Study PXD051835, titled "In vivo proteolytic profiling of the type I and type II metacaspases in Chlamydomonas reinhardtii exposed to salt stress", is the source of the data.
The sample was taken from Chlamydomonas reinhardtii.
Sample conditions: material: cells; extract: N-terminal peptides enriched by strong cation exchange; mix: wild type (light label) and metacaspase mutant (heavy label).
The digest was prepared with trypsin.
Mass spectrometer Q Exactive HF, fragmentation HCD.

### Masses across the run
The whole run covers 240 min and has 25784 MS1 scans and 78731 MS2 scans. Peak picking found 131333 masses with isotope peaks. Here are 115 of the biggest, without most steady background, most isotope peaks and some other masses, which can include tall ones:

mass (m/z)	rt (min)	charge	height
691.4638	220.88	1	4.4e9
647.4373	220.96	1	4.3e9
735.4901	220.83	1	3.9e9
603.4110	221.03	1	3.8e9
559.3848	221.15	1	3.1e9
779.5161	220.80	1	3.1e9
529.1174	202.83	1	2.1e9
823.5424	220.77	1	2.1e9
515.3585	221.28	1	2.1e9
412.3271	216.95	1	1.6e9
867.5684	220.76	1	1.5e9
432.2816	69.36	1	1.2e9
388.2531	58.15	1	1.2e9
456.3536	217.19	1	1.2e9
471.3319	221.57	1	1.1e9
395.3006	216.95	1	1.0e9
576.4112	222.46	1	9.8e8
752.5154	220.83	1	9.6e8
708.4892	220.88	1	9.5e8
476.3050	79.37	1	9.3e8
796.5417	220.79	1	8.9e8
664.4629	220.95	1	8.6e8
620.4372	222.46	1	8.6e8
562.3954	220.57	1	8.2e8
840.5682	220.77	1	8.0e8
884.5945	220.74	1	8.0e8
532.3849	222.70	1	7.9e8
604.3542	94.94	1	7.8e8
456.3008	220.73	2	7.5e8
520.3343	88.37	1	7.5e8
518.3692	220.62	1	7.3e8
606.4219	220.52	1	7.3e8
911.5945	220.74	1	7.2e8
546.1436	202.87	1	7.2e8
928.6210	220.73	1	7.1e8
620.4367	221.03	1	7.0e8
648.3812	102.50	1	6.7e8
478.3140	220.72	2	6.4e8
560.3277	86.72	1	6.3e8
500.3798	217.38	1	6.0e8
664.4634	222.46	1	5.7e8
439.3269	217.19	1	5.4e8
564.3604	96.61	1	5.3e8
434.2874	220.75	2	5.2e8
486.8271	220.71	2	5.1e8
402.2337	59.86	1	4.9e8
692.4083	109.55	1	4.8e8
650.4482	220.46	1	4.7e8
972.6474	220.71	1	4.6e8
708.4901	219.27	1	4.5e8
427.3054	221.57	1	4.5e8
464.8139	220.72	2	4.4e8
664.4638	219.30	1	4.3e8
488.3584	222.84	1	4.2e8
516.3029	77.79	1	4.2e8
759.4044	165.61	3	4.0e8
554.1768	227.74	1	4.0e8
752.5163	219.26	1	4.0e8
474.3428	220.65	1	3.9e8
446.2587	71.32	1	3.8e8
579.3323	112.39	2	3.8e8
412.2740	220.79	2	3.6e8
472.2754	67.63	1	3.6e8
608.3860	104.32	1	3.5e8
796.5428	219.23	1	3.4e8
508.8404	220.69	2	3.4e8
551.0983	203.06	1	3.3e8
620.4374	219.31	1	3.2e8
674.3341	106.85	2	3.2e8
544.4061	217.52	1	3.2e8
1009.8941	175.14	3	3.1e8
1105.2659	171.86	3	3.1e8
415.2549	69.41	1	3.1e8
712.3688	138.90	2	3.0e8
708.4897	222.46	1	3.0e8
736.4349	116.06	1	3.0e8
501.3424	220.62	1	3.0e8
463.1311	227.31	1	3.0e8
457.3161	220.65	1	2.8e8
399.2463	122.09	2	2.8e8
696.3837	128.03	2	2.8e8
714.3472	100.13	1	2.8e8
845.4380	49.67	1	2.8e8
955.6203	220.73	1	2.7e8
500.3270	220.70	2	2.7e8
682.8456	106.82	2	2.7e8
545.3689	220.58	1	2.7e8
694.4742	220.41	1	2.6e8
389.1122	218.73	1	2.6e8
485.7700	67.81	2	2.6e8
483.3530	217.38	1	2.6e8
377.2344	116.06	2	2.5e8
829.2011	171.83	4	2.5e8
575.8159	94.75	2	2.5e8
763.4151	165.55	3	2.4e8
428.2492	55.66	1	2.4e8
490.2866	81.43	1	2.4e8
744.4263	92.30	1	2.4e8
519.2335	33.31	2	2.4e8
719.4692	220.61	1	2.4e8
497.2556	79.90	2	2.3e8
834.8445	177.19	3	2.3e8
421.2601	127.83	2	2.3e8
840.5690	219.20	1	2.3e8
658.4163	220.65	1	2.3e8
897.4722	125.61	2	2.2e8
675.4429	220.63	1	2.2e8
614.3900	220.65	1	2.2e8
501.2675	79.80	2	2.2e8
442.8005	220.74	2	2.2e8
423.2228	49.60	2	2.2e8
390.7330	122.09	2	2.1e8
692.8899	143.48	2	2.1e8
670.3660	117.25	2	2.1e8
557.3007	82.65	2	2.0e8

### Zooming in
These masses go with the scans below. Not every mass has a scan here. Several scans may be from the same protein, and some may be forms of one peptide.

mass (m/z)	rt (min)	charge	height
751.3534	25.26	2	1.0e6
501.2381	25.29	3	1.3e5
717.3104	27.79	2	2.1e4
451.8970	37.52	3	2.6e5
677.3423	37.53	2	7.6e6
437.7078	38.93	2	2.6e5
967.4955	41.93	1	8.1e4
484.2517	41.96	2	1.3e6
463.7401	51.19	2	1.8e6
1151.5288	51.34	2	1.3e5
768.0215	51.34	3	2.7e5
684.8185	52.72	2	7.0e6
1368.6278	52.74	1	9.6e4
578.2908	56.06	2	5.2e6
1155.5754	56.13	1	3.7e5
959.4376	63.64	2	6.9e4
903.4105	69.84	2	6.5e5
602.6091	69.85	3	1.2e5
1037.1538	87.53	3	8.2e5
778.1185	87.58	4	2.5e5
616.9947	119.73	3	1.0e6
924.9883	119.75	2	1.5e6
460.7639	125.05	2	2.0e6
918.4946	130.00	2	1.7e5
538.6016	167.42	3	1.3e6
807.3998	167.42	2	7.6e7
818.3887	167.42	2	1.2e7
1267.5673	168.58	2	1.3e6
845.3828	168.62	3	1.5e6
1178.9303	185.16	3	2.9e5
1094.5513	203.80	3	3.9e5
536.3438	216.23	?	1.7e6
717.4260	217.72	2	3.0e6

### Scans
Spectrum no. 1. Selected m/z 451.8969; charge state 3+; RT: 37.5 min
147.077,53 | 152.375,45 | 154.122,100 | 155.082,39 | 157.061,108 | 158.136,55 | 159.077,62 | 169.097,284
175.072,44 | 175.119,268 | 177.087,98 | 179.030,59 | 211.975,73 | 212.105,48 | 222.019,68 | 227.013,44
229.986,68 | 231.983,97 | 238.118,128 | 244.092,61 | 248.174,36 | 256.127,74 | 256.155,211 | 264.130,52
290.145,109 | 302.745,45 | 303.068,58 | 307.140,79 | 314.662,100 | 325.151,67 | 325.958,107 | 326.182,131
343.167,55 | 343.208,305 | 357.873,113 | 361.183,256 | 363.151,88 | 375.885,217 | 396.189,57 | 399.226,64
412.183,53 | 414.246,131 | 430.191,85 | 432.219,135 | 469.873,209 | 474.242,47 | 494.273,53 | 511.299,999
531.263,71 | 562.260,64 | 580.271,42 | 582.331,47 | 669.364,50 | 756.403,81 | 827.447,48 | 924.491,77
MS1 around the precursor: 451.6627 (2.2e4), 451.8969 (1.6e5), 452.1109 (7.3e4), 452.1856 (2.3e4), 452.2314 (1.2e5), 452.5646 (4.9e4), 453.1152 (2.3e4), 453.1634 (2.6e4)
Ion assignments:
147.077,a2
157.061,b2-H2O
159.077,AS internal
169.097,PA internal
175.072,b2
175.119,y1
244.092,b3-H2O
256.155,y5++
326.182,y3-NH3
343.208,y3
412.183,b5-H2O
414.246,y4
430.191,b5
494.273,y5-NH3
511.299,y5
580.271,b7-H2O
582.331,y6
669.364,y7
756.403,y8
827.447,y9
924.491,y10
Peptide candidates:
* SSSPAPASSAPAPAR [firm, 99%]

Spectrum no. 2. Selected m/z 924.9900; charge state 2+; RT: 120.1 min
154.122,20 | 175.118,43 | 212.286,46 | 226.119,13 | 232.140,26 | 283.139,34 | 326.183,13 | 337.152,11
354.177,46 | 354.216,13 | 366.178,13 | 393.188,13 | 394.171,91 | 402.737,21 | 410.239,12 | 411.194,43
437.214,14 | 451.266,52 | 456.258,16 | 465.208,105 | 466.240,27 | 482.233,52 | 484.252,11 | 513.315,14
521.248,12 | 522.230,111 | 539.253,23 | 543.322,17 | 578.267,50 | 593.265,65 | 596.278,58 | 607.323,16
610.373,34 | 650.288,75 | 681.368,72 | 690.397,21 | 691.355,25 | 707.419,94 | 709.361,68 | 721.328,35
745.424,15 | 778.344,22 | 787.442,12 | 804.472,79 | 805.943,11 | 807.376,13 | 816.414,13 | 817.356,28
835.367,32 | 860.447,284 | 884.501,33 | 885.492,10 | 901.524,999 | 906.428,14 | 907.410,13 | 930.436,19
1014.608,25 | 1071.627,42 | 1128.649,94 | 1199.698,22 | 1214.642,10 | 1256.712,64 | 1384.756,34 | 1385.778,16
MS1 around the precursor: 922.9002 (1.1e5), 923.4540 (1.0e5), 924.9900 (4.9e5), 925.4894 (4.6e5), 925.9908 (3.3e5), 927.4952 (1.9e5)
Ion assignments:
175.118,y1
226.119,GAP internal
232.140,y2
283.139,GAPG internal
337.152,b4
354.177,PGAGA internal
366.178,a5
394.171,b5
437.214,a6
465.208,b6
513.315,y5
522.230,b7
593.265,b8
650.288,b9
690.397,y7-NH3
707.419,y7
721.328,b10
778.344,b11
787.442,y8-NH3
804.472,y8
807.376,a12
817.356,b12-H2O
835.367,b12
884.501,y9-NH3
901.524,y9
930.436,b13-H2O
1014.608,y10
1071.627,y11
1128.649,y12
1199.698,y13
1256.712,y14
1384.756,y16
Peptide candidates:
* [Gln->pyro-Glu]-QGAPGAGAGAGGLPPPPPLAGR [firm, 99%]

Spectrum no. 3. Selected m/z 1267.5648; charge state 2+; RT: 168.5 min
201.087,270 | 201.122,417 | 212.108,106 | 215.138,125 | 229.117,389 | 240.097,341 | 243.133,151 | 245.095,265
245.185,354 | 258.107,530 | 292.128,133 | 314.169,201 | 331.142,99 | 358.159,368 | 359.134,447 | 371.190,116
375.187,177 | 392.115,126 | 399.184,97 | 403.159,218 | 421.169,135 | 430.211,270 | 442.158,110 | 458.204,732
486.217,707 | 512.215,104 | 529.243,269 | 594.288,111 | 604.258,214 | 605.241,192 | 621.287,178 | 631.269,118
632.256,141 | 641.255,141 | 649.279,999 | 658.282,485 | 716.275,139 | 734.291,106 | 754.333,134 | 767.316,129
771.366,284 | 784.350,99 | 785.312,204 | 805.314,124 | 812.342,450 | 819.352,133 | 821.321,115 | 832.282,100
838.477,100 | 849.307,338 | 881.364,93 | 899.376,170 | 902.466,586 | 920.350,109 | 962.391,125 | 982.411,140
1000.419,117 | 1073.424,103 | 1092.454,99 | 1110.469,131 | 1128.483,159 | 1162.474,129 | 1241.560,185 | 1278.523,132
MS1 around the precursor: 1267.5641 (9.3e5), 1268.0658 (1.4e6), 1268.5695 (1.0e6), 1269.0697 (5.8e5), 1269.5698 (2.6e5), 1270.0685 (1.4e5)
Ion assignments:
201.122,a2
229.117,b2
245.185,y2
314.169,AEL internal
358.159,b3
359.134,PM[Oxidation]N internal
371.190,IEQ internal
403.159,EQY-H2O internal
421.169,EQY internal
458.204,PM[Oxidation]NV internal
486.217,b4
529.243,PM[Oxidation]NVA internal
621.287,a5
631.269,b5-H2O
632.256,b5-NH3
649.279,b5
658.282,PM[Oxidation]NVAE internal
784.350,a6
812.342,b6
881.364,b7-H2O
899.376,b7
902.466,y8
982.411,b8-H2O
1000.419,b8
1110.469,b9-H2O
1128.483,b9
1241.560,b10
Peptide candidates:
* DIEQYYSTQIDEM[Oxidation]PM[Oxidation]NVAELI [firm, 99%]

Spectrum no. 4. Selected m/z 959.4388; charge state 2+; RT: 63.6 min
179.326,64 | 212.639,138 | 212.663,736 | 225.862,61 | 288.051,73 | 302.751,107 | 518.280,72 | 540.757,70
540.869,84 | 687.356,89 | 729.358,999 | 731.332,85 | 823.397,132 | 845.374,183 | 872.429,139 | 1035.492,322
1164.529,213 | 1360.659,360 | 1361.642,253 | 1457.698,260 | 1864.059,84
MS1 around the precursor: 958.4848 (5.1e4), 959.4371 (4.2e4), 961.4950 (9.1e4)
Ion assignments:
687.356,y9
729.358,y17++
872.429,y12
1035.492,y13
1164.529,y14
1360.659,y16
1457.698,y17
Peptide candidates:
* GSNDSPPVEYGGAAAGGGAAGR [good, 90%]

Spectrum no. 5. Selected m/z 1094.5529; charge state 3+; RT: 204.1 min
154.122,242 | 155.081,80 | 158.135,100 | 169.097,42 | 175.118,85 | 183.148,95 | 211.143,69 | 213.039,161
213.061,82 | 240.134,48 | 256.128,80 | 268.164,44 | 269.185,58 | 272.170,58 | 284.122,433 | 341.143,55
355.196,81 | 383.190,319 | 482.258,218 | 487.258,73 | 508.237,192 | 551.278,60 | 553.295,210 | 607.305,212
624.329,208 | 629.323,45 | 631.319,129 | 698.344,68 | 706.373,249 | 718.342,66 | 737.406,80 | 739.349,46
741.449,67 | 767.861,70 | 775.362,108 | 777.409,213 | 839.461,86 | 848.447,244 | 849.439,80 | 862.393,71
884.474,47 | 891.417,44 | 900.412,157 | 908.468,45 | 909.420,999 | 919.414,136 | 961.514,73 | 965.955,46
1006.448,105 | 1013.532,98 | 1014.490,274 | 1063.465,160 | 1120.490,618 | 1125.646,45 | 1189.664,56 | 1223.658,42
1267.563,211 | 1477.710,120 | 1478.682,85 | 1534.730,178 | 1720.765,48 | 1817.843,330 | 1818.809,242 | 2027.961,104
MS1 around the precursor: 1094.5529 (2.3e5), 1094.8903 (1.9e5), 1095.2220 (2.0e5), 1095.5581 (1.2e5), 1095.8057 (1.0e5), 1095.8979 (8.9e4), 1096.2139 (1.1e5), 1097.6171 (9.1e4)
Ion assignments:
155.081,PG internal
169.097,PA internal
175.118,y1
183.148,IP-CO internal
211.143,IP internal
256.128,PAS internal
268.164,IPG internal
284.122,PGE internal
341.143,PGEG internal
383.190,PGEV internal
482.258,PGEVV internal
487.258,y5
508.237,b5-NH3
551.278,PLPGEG internal
553.295,PGEVVA internal
607.305,b6-NH3
624.329,b6
631.319,y7
706.373,b7-NH3
718.342,y8
739.349,y17++
767.861,y18++
775.362,y9
777.409,b8-NH3
848.447,b9-NH3
862.393,y10
900.412,y21-H2O++
909.420,y21++
919.414,y11
961.514,b10-NH3
965.955,y22++
1006.448,y12
1014.490,y23++
1063.465,y13
1120.490,y14
1125.646,b11
1267.563,y15
1477.710,y17
1534.730,y18
1720.765,y20
1817.843,y21
2027.961,y23
Peptide candidates:
* QIPGEVVAALFEPLPGEGPLFGGSGSGSGSGPASR [firm, 99%]

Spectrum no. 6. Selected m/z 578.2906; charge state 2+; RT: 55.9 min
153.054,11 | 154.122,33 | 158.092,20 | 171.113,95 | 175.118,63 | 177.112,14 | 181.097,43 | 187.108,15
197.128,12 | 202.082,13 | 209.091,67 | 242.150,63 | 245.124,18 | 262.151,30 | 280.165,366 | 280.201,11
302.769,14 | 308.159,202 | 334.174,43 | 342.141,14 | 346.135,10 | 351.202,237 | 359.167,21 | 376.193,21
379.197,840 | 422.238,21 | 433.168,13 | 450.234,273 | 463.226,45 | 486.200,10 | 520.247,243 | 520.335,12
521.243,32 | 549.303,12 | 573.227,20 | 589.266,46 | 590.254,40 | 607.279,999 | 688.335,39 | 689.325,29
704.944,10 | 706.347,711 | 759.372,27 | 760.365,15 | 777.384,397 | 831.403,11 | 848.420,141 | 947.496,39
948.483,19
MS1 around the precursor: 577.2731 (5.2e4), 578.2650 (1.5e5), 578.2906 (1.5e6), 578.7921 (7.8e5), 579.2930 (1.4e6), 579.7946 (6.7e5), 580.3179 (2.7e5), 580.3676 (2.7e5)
Ion assignments:
158.092,y1-NH3
171.113,VA internal
175.118,y1
181.097,a2
187.108,VS internal
197.128,PV internal
202.082,SN internal
209.091,b2
242.150,VAA internal
245.124,y2-NH3
262.151,y2
280.165,a3
308.159,b3
346.135,SGSN internal
351.202,a4
359.167,y3-NH3
376.193,y3
379.197,b4
422.238,a5
450.234,b5
463.226,y4
520.247,y5
549.303,b6
589.266,y6-H2O
590.254,y6-NH3
607.279,y6
688.335,y7-H2O
689.325,y7-NH3
706.347,y7
759.372,y8-H2O
777.384,y8
848.420,y9
947.496,y10
Peptide candidates:
* [Gln->pyro-Glu]-QPVAAVSGSNSR [firm, 99%]

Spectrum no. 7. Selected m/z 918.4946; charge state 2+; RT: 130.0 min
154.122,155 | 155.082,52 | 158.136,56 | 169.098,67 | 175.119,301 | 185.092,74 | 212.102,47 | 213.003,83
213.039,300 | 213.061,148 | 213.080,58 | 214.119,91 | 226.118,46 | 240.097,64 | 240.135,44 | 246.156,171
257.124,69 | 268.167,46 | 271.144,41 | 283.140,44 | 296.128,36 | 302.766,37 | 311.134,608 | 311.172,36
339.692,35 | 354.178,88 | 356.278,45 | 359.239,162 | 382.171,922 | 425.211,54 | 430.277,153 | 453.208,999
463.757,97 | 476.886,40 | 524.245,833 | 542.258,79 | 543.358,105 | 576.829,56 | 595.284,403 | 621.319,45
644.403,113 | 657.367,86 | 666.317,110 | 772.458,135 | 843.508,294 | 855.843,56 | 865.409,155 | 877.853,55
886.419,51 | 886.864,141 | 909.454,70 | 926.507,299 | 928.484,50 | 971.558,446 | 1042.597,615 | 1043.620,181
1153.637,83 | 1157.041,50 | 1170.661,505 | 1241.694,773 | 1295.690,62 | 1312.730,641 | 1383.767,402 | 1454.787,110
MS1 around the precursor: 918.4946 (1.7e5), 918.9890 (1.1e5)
Ion assignments:
175.119,y1
212.102,a2
214.119,AAA internal
240.097,b2
246.156,y2
283.140,a3
311.134,b3
354.178,a4
359.239,y3
382.171,b4
425.211,a5
430.277,y4
453.208,b5
524.245,b6
543.358,y5
576.829,y11-H2O++
595.284,b7
644.403,y6
666.317,b8
772.458,y7
843.508,y8
865.409,b10
971.558,y9
1042.597,y10
1153.637,y11-NH3
1170.661,y11
1241.694,y12
1295.690,y13-NH3
1312.730,y13
1383.767,y14
1454.787,y15
Peptide candidates:
* [Gln->pyro-Glu]-QQAAAAAAQAQAQTLALAR [firm, 99%]

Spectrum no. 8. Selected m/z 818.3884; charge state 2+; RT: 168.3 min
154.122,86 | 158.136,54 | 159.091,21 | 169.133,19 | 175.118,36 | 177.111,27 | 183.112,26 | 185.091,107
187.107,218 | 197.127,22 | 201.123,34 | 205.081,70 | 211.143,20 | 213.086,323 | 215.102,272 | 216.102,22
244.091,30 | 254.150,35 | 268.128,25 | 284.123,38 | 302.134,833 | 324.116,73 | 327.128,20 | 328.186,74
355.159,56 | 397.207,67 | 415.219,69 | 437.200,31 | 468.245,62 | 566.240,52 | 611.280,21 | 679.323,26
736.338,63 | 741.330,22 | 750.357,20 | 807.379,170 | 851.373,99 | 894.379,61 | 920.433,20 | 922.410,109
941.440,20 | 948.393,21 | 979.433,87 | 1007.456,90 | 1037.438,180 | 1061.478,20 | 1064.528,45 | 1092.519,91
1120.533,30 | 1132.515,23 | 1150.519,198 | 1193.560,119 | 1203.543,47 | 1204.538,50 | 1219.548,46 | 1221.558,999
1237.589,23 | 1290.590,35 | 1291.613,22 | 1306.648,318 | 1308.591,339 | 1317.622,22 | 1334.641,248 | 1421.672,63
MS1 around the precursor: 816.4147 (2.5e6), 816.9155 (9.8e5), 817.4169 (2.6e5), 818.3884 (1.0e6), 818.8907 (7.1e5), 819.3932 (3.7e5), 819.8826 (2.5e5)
Ion assignments:
183.112,IS-H2O internal
185.091,PD-CO internal
187.107,a2
201.123,IS internal
205.081,y2
211.143,IP internal
213.086,PD internal
215.102,b2
244.091,DGA internal
284.123,y3-H2O
302.134,y3
328.186,b3
397.207,b4-H2O
415.219,b4
468.245,b5-H2O
566.240,y5
679.323,y6
750.357,y7
807.379,y8
922.410,y9
1037.438,y10
1132.515,y11-H2O
1150.519,y11
1193.560,a12
1203.543,b12-H2O
1204.538,b12-H2O M+1
1221.558,b12
1290.590,y13-H2O
1306.648,a13
1308.591,y13
1334.641,b13
1421.672,y14
Peptide candidates:
* DVISAIDDGAIEIPDA with a sodium ion in place of a proton (+21.982 Da); the site is not settled [good, 90%]

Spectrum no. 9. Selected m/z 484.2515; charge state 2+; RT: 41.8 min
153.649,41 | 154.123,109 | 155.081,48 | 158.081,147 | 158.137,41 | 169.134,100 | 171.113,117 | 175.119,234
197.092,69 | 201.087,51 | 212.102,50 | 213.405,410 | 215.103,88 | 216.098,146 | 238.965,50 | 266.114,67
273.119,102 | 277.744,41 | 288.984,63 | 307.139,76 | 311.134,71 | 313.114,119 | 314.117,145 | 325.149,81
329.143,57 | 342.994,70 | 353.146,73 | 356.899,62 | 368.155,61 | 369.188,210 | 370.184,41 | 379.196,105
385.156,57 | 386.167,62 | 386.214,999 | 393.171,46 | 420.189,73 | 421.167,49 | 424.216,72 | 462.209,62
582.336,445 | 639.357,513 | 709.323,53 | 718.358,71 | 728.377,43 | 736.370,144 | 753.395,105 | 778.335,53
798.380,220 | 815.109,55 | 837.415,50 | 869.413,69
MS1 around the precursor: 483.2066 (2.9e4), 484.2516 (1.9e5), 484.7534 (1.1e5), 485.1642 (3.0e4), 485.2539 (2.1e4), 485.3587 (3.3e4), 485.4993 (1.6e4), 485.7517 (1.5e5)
Ion assignments:
155.081,GP internal
175.119,y1
197.092,b2-H2O
212.102,PN internal
215.103,b2
216.098,TN internal
273.119,TNG internal
311.134,b3-H2O
329.143,b3
368.155,b4-H2O
369.188,y3-NH3
386.167,b4
386.214,y3
582.336,y5
639.357,y6
736.370,y7-NH3
753.395,y7
837.415,y8-NH3
Peptide candidates:
* [Acetyl]-ATNGPVPNR [firm, 99%]

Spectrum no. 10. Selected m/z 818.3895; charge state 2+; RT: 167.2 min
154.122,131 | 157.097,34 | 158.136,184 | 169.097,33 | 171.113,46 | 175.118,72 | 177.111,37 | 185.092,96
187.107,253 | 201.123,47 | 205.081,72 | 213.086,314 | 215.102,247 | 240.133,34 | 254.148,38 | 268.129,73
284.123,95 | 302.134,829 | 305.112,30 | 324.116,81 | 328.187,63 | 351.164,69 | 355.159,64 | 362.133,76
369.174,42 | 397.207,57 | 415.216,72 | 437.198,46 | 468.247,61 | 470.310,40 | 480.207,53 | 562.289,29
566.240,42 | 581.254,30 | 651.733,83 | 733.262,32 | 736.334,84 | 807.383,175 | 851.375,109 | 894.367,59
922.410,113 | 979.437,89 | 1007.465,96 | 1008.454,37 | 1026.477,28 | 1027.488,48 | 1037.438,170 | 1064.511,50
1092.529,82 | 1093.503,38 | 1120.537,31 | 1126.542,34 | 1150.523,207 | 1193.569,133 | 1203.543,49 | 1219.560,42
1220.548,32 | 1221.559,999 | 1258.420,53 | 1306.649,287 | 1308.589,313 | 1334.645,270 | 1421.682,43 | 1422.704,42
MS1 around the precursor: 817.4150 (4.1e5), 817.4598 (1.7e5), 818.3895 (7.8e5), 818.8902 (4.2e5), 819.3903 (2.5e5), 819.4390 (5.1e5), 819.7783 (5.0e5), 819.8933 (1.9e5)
Same precursor as scan 8. The peaks in common include scan 8's y3, y5, y8, y9, y10, y11, y13 and y14.
Ion assignments:
185.092,PD-CO internal
187.107,a2
201.123,IS internal
205.081,y2
213.086,PD internal
215.102,b2
284.123,y3-H2O
302.134,y3
328.187,b3
397.207,b4-H2O
415.216,b4
468.247,b5-H2O
566.240,y5
807.383,y8
922.410,y9
1037.438,y10
1150.523,y11
1193.569,a12
1203.543,b12-H2O
1221.559,b12
1306.649,a13
1308.589,y13
1334.645,b13
1421.682,y14
Peptide candidates:
* DVISAIDDGAIEIPDA with a sodium ion in place of a proton (+21.982 Da); the site is not settled [good, 90%]

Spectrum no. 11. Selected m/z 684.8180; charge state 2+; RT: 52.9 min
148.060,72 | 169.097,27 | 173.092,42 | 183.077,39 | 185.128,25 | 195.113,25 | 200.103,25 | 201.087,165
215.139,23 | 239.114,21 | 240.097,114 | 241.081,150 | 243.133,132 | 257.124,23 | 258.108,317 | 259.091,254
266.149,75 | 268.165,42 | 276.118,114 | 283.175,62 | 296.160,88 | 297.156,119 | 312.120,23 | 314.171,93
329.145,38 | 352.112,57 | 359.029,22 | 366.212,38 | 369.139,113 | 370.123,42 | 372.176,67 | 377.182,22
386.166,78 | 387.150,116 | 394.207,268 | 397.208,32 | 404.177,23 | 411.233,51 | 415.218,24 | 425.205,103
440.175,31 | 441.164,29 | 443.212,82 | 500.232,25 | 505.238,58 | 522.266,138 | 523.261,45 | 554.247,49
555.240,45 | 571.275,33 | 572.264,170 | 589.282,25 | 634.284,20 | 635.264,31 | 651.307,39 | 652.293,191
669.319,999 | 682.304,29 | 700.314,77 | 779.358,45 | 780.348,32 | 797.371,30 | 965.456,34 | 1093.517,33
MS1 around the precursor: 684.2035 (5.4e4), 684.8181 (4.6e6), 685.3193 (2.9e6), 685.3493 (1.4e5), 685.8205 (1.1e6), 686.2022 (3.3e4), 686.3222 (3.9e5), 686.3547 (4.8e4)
Ion assignments:
148.060,y1
169.097,PA internal
173.092,a2
183.077,b2-H2O
185.128,AL internal
195.113,PP internal
200.103,AQ internal
201.087,b2
215.139,LE-CO internal
243.133,LE internal
257.124,QQ internal
258.108,y2-H2O
259.091,y2-NH3
266.149,PPA internal
276.118,y2
296.160,b3-H2O
297.156,PAQ internal
314.171,b3
372.176,LEE internal
386.166,y3-H2O
387.150,y3-NH3
394.207,QPPA internal
404.177,y3
415.218,a4
425.205,b4-H2O
443.212,b4
500.232,LEEQ internal
522.266,PPAQQ internal
554.247,b5-H2O
555.240,y5-NH3
651.307,y6-H2O
652.293,y6-NH3
669.319,y6
682.304,b6-H2O
700.314,b6
779.358,b7-H2O
797.371,b7
965.456,b9
1093.517,b10
Peptide candidates:
* EALEEQPPAQQE [firm, 98%]

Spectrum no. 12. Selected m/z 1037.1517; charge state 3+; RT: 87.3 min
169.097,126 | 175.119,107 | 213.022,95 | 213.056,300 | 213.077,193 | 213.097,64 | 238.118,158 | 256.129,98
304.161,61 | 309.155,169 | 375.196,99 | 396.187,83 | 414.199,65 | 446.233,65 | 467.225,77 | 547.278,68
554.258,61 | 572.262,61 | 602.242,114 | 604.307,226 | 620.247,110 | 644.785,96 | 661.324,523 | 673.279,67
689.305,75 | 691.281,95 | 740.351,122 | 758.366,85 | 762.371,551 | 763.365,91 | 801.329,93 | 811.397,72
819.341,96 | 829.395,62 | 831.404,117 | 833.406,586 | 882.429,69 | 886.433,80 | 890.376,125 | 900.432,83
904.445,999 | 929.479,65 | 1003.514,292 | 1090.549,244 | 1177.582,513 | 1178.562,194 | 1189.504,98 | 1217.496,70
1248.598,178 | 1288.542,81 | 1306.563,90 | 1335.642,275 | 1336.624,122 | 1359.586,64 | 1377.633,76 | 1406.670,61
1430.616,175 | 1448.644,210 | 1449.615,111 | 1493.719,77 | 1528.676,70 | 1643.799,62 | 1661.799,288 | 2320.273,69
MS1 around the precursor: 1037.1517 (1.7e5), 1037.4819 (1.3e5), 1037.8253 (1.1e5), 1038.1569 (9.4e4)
Ion assignments:
169.097,AP internal
175.119,y1
238.118,PAS-H2O internal
256.129,PAS internal
304.161,y2
375.196,y3
414.199,PASAS internal
446.233,y4
547.278,y5
602.242,b7-H2O
604.307,y6
620.247,b7
661.324,y7
673.279,b8-H2O
691.281,b8
762.371,y8
801.329,b9-H2O
819.341,b9
831.404,y19++
833.406,y9
886.433,y10-H2O
890.376,b10
904.445,y10
1003.514,y11
1090.549,y12
1177.582,y13
1189.504,b13-H2O
1248.598,y14
1288.542,b14-H2O
1306.563,b14
1335.642,y15
1359.586,b15-H2O
1406.670,y16
1430.616,b16-H2O
1448.644,b16
1493.719,y17
1528.676,b17-NH3
1643.799,y19-H2O
1661.799,y19
Peptide candidates:
* TSDSSAAAQADTTVAAPASASASSVAATGGTAAER [firm, 99%]

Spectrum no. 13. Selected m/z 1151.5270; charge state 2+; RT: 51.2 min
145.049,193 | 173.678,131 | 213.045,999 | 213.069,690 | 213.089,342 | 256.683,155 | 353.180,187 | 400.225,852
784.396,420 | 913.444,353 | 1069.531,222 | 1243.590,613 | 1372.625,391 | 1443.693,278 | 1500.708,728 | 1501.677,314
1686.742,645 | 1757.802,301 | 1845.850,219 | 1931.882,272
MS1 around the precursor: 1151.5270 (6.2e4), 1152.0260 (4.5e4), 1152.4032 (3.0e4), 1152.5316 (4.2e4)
Ion assignments:
353.180,b3-H2O
400.225,y3
784.396,y7
913.444,y8
1069.531,y10
1243.590,y12
1372.625,y13
1443.693,y14
1500.708,y15
1686.742,y17
1757.802,y18
1931.882,y20
Peptide candidates:
* ELQSSAGEGAESSGVEGQAQPQR [firm, 99%]

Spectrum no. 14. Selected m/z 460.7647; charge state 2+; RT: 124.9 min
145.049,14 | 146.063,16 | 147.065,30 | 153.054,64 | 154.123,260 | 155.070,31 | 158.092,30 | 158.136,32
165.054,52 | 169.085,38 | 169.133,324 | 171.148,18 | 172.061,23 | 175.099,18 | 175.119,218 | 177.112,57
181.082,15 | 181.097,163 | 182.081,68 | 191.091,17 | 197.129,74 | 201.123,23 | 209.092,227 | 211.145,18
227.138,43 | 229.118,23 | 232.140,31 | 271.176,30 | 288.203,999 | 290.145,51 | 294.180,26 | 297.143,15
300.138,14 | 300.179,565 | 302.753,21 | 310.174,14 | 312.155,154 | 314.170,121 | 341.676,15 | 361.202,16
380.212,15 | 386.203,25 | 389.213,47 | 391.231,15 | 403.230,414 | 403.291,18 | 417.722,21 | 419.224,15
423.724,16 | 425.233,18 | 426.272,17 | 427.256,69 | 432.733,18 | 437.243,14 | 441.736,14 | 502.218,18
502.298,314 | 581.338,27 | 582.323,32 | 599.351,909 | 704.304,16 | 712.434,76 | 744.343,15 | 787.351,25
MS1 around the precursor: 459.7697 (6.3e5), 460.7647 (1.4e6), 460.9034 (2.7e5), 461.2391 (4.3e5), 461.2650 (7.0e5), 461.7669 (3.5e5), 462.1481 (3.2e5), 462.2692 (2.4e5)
Ion assignments:
158.092,y1-NH3
169.133,PV-CO internal
175.119,y1
181.097,a2
197.129,PV internal
201.123,DL-CO internal
209.092,b2
211.145,PI internal
229.118,DL internal
271.176,y2-NH3
288.203,y2
294.180,a3
300.179,y5++
312.155,PVD internal
386.203,y3-NH3
391.231,a4
403.230,y3
419.224,b4
502.298,y4
581.338,y5-H2O
582.323,y5-NH3
599.351,y5
712.434,y6
Peptide candidates:
* [Gln->pyro-Glu]-QPIPVDLR [firm, 99%]

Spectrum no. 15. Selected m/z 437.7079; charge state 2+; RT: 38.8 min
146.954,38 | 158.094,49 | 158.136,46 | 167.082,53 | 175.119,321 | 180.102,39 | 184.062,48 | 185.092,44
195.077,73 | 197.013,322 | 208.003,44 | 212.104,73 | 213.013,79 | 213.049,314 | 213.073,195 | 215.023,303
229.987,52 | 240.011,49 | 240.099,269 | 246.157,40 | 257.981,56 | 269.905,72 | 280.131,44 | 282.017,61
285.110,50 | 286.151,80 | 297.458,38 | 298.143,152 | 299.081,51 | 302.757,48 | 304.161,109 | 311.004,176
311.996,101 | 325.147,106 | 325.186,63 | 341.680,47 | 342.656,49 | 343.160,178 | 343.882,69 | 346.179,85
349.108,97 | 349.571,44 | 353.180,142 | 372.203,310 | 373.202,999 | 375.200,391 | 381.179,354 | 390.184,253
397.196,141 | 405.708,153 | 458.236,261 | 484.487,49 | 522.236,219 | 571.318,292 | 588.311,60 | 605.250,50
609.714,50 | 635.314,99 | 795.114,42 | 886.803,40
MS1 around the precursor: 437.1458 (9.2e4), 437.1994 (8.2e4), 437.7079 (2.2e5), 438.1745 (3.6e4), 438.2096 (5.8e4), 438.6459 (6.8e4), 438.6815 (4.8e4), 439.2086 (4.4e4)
Ion assignments:
158.094,y1-NH3
175.119,y1
212.104,a2
240.099,b2
286.151,y2-H2O
304.161,y2
325.186,a3
353.180,b3
375.200,y3
405.708,p-CH4SO++
458.236,y4-CH4SO
522.236,y4
571.318,y5-CH4SO
635.314,y5
Peptide candidates:
* [Gln->pyro-Glu]-QQLM[Oxidation]AER [firm, 99%]

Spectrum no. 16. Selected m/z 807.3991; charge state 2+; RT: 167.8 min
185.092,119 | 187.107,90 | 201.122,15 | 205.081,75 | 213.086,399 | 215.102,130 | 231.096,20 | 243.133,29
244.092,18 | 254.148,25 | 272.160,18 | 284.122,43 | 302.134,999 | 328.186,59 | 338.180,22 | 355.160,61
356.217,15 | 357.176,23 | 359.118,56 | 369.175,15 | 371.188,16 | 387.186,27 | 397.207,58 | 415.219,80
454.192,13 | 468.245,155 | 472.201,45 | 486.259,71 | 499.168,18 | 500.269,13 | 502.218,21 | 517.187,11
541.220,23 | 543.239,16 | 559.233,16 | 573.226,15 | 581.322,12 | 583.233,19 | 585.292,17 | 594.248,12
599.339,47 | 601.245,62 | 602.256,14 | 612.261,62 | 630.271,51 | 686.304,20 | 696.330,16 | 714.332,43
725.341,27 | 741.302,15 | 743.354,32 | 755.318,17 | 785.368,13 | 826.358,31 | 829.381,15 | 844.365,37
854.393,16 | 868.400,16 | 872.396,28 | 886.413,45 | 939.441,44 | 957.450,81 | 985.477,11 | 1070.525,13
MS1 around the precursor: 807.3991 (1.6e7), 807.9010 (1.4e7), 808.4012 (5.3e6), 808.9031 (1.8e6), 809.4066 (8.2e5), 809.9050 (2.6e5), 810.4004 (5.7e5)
Against scan 8, this peptide measures about 21.98 Da lighter. The peaks in common include scan 8's b2, b3, b4, y2 and y3.
Ion assignments:
185.092,PD-CO internal
187.107,a2
201.122,IS internal
205.081,y2
213.086,PD internal
215.102,b2
243.133,IE internal
244.092,DGA internal
254.148,ISA-H2O internal
272.160,ISA internal
284.122,y3-H2O
302.134,y3
328.186,b3
356.217,IEI internal
357.176,DGAI internal
359.118,DDGA internal
387.186,SAID internal
397.207,b4-H2O
415.219,b4
468.245,b5-H2O
486.259,b5
581.322,b6-H2O
599.339,b6
868.400,b9-H2O
886.413,b9
939.441,b10-H2O
957.450,b10
1070.525,b11
Peptide candidates:
* DVISAIDDGAIEIPDA [firm, 99%]

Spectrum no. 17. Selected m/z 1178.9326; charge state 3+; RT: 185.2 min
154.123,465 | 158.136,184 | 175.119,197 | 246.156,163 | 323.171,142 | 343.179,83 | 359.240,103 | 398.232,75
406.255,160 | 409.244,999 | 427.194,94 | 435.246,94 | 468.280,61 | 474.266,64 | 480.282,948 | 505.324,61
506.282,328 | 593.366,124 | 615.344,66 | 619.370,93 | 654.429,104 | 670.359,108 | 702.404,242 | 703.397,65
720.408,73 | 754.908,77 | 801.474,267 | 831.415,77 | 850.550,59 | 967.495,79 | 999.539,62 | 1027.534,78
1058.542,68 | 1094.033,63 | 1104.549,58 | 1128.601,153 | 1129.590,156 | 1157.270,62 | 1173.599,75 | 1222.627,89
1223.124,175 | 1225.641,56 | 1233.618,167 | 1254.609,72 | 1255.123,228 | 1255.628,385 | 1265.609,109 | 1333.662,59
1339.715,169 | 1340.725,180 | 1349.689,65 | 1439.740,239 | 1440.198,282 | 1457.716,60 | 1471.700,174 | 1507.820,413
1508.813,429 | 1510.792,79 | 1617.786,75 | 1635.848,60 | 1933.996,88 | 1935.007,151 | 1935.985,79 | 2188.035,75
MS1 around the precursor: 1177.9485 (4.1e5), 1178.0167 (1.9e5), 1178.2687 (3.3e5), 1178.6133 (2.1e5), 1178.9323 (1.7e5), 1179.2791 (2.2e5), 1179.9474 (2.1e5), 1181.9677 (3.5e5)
Ion assignments:
175.119,y1
246.156,y2
1233.618,y10
1457.716,b26-H2O++
Peptide candidates:
* ELSPALANRFTTVWVPAMEDAEEM[Oxidation]RAILEAR selected as M+2 [speculative, 30%]
* ELSPALANRFTTVWVPAM[Oxidation]EDAEEMRAILEAR selected as M+2 [speculative, 20%]
* something else [tentative, 50%]
These differ only in where the modification sits.

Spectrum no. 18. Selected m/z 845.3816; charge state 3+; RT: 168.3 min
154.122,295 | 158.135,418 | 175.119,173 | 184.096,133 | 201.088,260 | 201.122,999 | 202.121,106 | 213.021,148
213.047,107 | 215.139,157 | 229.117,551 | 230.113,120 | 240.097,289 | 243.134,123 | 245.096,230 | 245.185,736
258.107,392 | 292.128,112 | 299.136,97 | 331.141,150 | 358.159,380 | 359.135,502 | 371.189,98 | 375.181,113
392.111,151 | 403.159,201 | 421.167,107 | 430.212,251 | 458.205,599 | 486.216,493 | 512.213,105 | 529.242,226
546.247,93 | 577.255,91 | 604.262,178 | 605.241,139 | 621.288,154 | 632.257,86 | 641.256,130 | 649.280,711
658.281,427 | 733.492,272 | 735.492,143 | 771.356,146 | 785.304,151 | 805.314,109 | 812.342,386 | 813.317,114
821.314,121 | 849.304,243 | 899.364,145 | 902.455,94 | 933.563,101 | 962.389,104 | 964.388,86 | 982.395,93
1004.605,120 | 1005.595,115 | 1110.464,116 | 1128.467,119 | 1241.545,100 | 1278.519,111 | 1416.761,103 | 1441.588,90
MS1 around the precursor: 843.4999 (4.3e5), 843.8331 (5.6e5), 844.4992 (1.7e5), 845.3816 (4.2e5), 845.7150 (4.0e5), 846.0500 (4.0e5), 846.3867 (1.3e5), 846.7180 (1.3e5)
The same neutral mass as scan 3, in a different charge state and at about the same time. Shared peaks include scan 3's b4, b5, b6, b7, b9, b10, y2 and y8.
Ion assignments:
201.122,a2
229.117,b2
245.185,y2
358.159,b3
359.135,PM[Oxidation]N internal
371.189,IEQ internal
392.111,DEM[Oxidation] internal
403.159,EQY-H2O internal
421.167,EQY internal
458.205,PM[Oxidation]NV internal
486.216,b4
529.242,PM[Oxidation]NVA internal
621.288,a5
632.257,b5-NH3
649.280,b5
658.281,PM[Oxidation]NVAE internal
812.342,b6
899.364,b7
902.455,y8
982.395,b8-H2O
1110.464,b9-H2O
1128.467,b9
1241.545,b10
Peptide candidates:
* DIEQYYSTQIDEM[Oxidation]PM[Oxidation]NVAELI [firm, 99%]

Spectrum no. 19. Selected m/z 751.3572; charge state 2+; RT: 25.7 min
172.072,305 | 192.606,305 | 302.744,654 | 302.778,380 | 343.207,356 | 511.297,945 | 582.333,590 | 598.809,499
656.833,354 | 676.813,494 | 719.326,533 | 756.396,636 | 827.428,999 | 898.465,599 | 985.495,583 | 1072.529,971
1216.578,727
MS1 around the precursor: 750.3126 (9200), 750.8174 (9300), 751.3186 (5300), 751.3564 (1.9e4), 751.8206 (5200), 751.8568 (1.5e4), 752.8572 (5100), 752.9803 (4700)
Ion assignments:
172.072,b2
343.207,y3
511.297,y5
582.333,y6
756.396,y8
827.428,y9
898.465,y10
985.495,y11
1072.529,y12
1216.578,y14
Peptide candidates:
* NGNGSSSAASSAPAPAR [firm, 99%]

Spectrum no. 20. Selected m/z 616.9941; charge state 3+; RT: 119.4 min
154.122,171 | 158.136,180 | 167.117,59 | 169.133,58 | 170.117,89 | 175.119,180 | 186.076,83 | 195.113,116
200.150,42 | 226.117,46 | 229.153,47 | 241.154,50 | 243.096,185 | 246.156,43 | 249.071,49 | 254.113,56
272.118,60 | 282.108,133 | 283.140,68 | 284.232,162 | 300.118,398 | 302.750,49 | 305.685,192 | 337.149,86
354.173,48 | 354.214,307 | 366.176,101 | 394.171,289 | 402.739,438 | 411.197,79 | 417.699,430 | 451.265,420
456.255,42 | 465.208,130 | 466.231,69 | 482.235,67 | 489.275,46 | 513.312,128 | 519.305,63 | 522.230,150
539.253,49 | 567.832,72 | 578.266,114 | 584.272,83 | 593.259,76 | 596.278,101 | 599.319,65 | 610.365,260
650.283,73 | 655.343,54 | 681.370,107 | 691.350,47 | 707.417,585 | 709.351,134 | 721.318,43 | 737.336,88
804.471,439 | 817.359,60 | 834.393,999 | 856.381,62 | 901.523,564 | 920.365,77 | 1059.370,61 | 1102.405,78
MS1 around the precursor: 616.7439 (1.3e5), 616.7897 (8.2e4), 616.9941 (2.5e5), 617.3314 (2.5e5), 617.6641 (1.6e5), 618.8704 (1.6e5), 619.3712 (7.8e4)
Same neutral mass as scan 2, at another charge. Shared peaks include scan 2's b7, b9, b10, y1, y5, y7, y8 and y9.
Ion assignments:
167.117,PP-CO internal
175.119,y1
195.113,PP internal
226.117,GAP internal
283.140,GAPG internal
305.685,y6++
337.149,b4
354.173,PGAGA internal
354.214,y7++
366.176,a5
394.171,b5
402.739,y8++
411.197,PGAGAG internal
451.265,y9++
465.208,b6
513.312,y5
522.230,b7
610.365,y6
650.283,b9
707.417,y7
721.318,b10
804.471,y8
817.359,b12-H2O
901.523,y9
Peptide candidates:
* [Gln->pyro-Glu]-QGAPGAGAGAGGLPPPPPLAGR [firm, 99%]

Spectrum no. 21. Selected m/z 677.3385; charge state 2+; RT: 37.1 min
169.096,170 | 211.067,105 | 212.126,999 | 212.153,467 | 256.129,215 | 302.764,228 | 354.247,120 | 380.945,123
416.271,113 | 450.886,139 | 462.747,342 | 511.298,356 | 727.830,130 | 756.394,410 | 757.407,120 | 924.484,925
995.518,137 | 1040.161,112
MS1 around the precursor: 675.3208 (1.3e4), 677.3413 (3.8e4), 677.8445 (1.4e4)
The same neutral mass as scan 1, at another charge and at about the same time. Recurring here: that scan's y5, y8 and y10.
Ion assignments:
169.096,PA internal
256.129,SPA internal
462.747,y10++
511.298,y5
756.394,y8
924.484,y10
995.518,y11
Peptide candidates:
* SSSPAPASSAPAPAR [good, 90%]

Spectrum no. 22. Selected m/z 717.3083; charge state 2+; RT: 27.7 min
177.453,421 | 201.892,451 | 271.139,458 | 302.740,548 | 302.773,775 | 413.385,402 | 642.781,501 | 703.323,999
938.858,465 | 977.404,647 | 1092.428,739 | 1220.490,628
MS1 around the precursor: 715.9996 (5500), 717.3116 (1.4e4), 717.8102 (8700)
Ion assignments:
271.139,b4
977.404,y9
1092.428,y10
1220.490,y12
Peptide candidates:
* AAAGADSADEEAEAR [good, 90%]

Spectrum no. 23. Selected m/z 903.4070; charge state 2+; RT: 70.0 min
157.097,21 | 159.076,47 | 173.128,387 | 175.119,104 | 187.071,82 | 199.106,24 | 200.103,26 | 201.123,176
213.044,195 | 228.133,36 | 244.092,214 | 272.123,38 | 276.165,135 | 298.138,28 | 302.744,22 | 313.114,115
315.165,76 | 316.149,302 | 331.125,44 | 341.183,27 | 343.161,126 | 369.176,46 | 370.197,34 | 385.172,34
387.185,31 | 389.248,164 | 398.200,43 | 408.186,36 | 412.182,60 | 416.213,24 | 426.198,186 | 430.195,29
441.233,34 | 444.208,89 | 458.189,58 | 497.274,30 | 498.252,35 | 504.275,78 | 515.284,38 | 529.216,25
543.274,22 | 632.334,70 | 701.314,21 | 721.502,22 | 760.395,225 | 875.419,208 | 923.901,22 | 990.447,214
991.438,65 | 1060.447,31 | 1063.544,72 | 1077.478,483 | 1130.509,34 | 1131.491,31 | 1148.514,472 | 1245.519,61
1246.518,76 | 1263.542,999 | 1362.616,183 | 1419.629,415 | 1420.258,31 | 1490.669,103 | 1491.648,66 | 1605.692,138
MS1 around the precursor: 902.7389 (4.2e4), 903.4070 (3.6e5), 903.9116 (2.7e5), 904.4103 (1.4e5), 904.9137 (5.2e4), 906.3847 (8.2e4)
Ion assignments:
157.097,GV internal
159.076,AS internal
173.128,a2
175.119,y1
187.071,DA internal
201.123,b2
228.133,AGV internal
244.092,DQ internal
272.123,GVD internal
276.165,y2
298.138,b3-H2O
316.149,b3
343.161,DAGV internal
369.176,b4-H2O
387.185,b4
389.248,y3
416.213,a5
426.198,b5-H2O
444.208,b5
504.275,y4
515.284,a6
543.274,b6
632.334,y5
701.314,y13-H2O++
760.395,y6
875.419,y7
990.447,y8
1060.447,y9-NH3
1077.478,y9
1130.509,y10-H2O
1131.491,y10-NH3
1148.514,y10
1245.519,y11-H2O
1246.518,y11-NH3
1263.542,y11
1362.616,y12
1419.629,y13
1490.669,y14
1605.692,y15
Peptide candidates:
* SIDAGVDASDDQQDITR [firm, 99%]

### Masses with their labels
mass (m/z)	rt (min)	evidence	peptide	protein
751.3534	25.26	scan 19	NGNGSSSAASSAPAPAR	Uncharacterized protein (A0A2K3DA85)
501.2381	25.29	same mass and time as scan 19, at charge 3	NGNGSSSAASSAPAPAR	Uncharacterized protein (A0A2K3DA85)
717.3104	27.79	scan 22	AAAGADSADEEAEAR	Rhodanese domain-containing protein (A0A2K3DG19)
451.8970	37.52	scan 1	SSSPAPASSAPAPAR	Uncharacterized protein (A0A2K3DA85)
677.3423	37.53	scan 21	SSSPAPASSAPAPAR	Uncharacterized protein (A0A2K3DA85)
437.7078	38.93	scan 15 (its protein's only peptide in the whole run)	[Gln->pyro-Glu]-QQLM[Oxidation]AER	PHD-type domain-containing protein (A0A2K3CSE1) (rests on one peptide)
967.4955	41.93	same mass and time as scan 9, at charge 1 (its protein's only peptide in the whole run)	[Acetyl]-ATNGPVPNR	Uncharacterized protein (A0A2K3CVC8) (rests on one peptide)
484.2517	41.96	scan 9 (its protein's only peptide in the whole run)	[Acetyl]-ATNGPVPNR	Uncharacterized protein (A0A2K3CVC8) (rests on one peptide)
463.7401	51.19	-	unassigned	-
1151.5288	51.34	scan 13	ELQSSAGEGAESSGVEGQAQPQR	Rhodanese domain-containing protein (A0A2K3DG19)
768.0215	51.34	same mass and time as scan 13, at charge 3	ELQSSAGEGAESSGVEGQAQPQR	Rhodanese domain-containing protein (A0A2K3DG19)
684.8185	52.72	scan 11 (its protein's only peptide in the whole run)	EALEEQPPAQQE	RRM domain-containing protein (A8IIL8) (rests on one peptide)
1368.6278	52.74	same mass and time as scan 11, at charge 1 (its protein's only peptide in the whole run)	EALEEQPPAQQE	RRM domain-containing protein (A8IIL8) (rests on one peptide)
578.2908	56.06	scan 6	[Gln->pyro-Glu]-QPVAAVSGSNSR	Rhodanese domain-containing protein (A0A2K3DG19)
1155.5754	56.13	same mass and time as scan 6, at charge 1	[Gln->pyro-Glu]-QPVAAVSGSNSR	Rhodanese domain-containing protein (A0A2K3DG19)
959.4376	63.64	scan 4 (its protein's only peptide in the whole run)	GSNDSPPVEYGGAAAGGGAAGR	Argonaute-like protein (A0A2K3DTU5) (rests on one peptide)
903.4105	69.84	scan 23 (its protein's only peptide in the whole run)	SIDAGVDASDDQQDITR	Ribulose bisphosphate carboxylase/oxygenase activase, chloroplastic (P23489) (rests on one peptide)
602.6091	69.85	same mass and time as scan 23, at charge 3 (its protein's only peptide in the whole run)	SIDAGVDASDDQQDITR	Ribulose bisphosphate carboxylase/oxygenase activase, chloroplastic (P23489) (rests on one peptide)
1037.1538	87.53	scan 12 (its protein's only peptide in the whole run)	TSDSSAAAQADTTVAAPASASASSVAATGGTAAER	Uncharacterized protein (A0A2K3DY90) (rests on one peptide)
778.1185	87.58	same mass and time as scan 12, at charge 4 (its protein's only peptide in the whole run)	TSDSSAAAQADTTVAAPASASASSVAATGGTAAER	Uncharacterized protein (A0A2K3DY90) (rests on one peptide)
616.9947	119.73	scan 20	[Gln->pyro-Glu]-QGAPGAGAGAGGLPPPPPLAGR	SKI-interacting protein SKIP SNW domain-containing protein (A0A2K3E831)
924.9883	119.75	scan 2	[Gln->pyro-Glu]-QGAPGAGAGAGGLPPPPPLAGR	SKI-interacting protein SKIP SNW domain-containing protein (A0A2K3E831)
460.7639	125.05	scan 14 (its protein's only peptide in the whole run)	[Gln->pyro-Glu]-QPIPVDLR	Ribosomal protein L1 (A8I645) (rests on one peptide)
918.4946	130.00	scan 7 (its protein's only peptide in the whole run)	[Gln->pyro-Glu]-QQAAAAAAQAQAQTLALAR	histidine kinase (A0A2K3D7N7) (rests on one peptide)
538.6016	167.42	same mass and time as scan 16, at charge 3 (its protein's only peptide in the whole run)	DVISAIDDGAIEIPDA	RPL12 (rests on one peptide)
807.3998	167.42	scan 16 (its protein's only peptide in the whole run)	DVISAIDDGAIEIPDA	RPL12 (rests on one peptide)
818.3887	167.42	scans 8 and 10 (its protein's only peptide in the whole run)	DVISAIDDGAIEIPDA with a sodium ion in place of a proton (+21.982 Da) (unlocalised)	RPL12 (rests on one peptide)
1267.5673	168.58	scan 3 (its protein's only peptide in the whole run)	DIEQYYSTQIDEM[Oxidation]PM[Oxidation]NVAELI	RNA helicase (A0A2K3DZM1) (rests on one peptide)
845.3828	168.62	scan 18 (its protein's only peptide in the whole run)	DIEQYYSTQIDEM[Oxidation]PM[Oxidation]NVAELI	RNA helicase (A0A2K3DZM1) (rests on one peptide)
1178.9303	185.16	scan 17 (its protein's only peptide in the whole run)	ELSPALANRFTTVWVPAMEDAEEM[Oxidation]RAILEAR selected as M+2 (only a guess)	Midasin (A0A2K3DWG3), if the peptide is right (rests on one peptide)
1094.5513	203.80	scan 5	QIPGEVVAALFEPLPGEGPLFGGSGSGSGSGPASR	3-hydroxyisobutyryl-CoA hydrolase (A8J8Y6)
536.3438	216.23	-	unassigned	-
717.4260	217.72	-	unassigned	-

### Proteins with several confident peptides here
- Scans 1, 19 and 21: 2 peptides of Uncharacterized protein (CHLRE_10g436550v5, A0A2K3DA85). These scans cover residues 72-88 and 135-149 of its 317 residues.
- Scans 6, 13 and 22: 3 peptides of Rhodanese domain-containing protein (CHLRE_09g416850v5, A0A2K3DG19). These scans cover residues 1189-1200, 1451-1465 and 1596-1618 of its 1690 residues.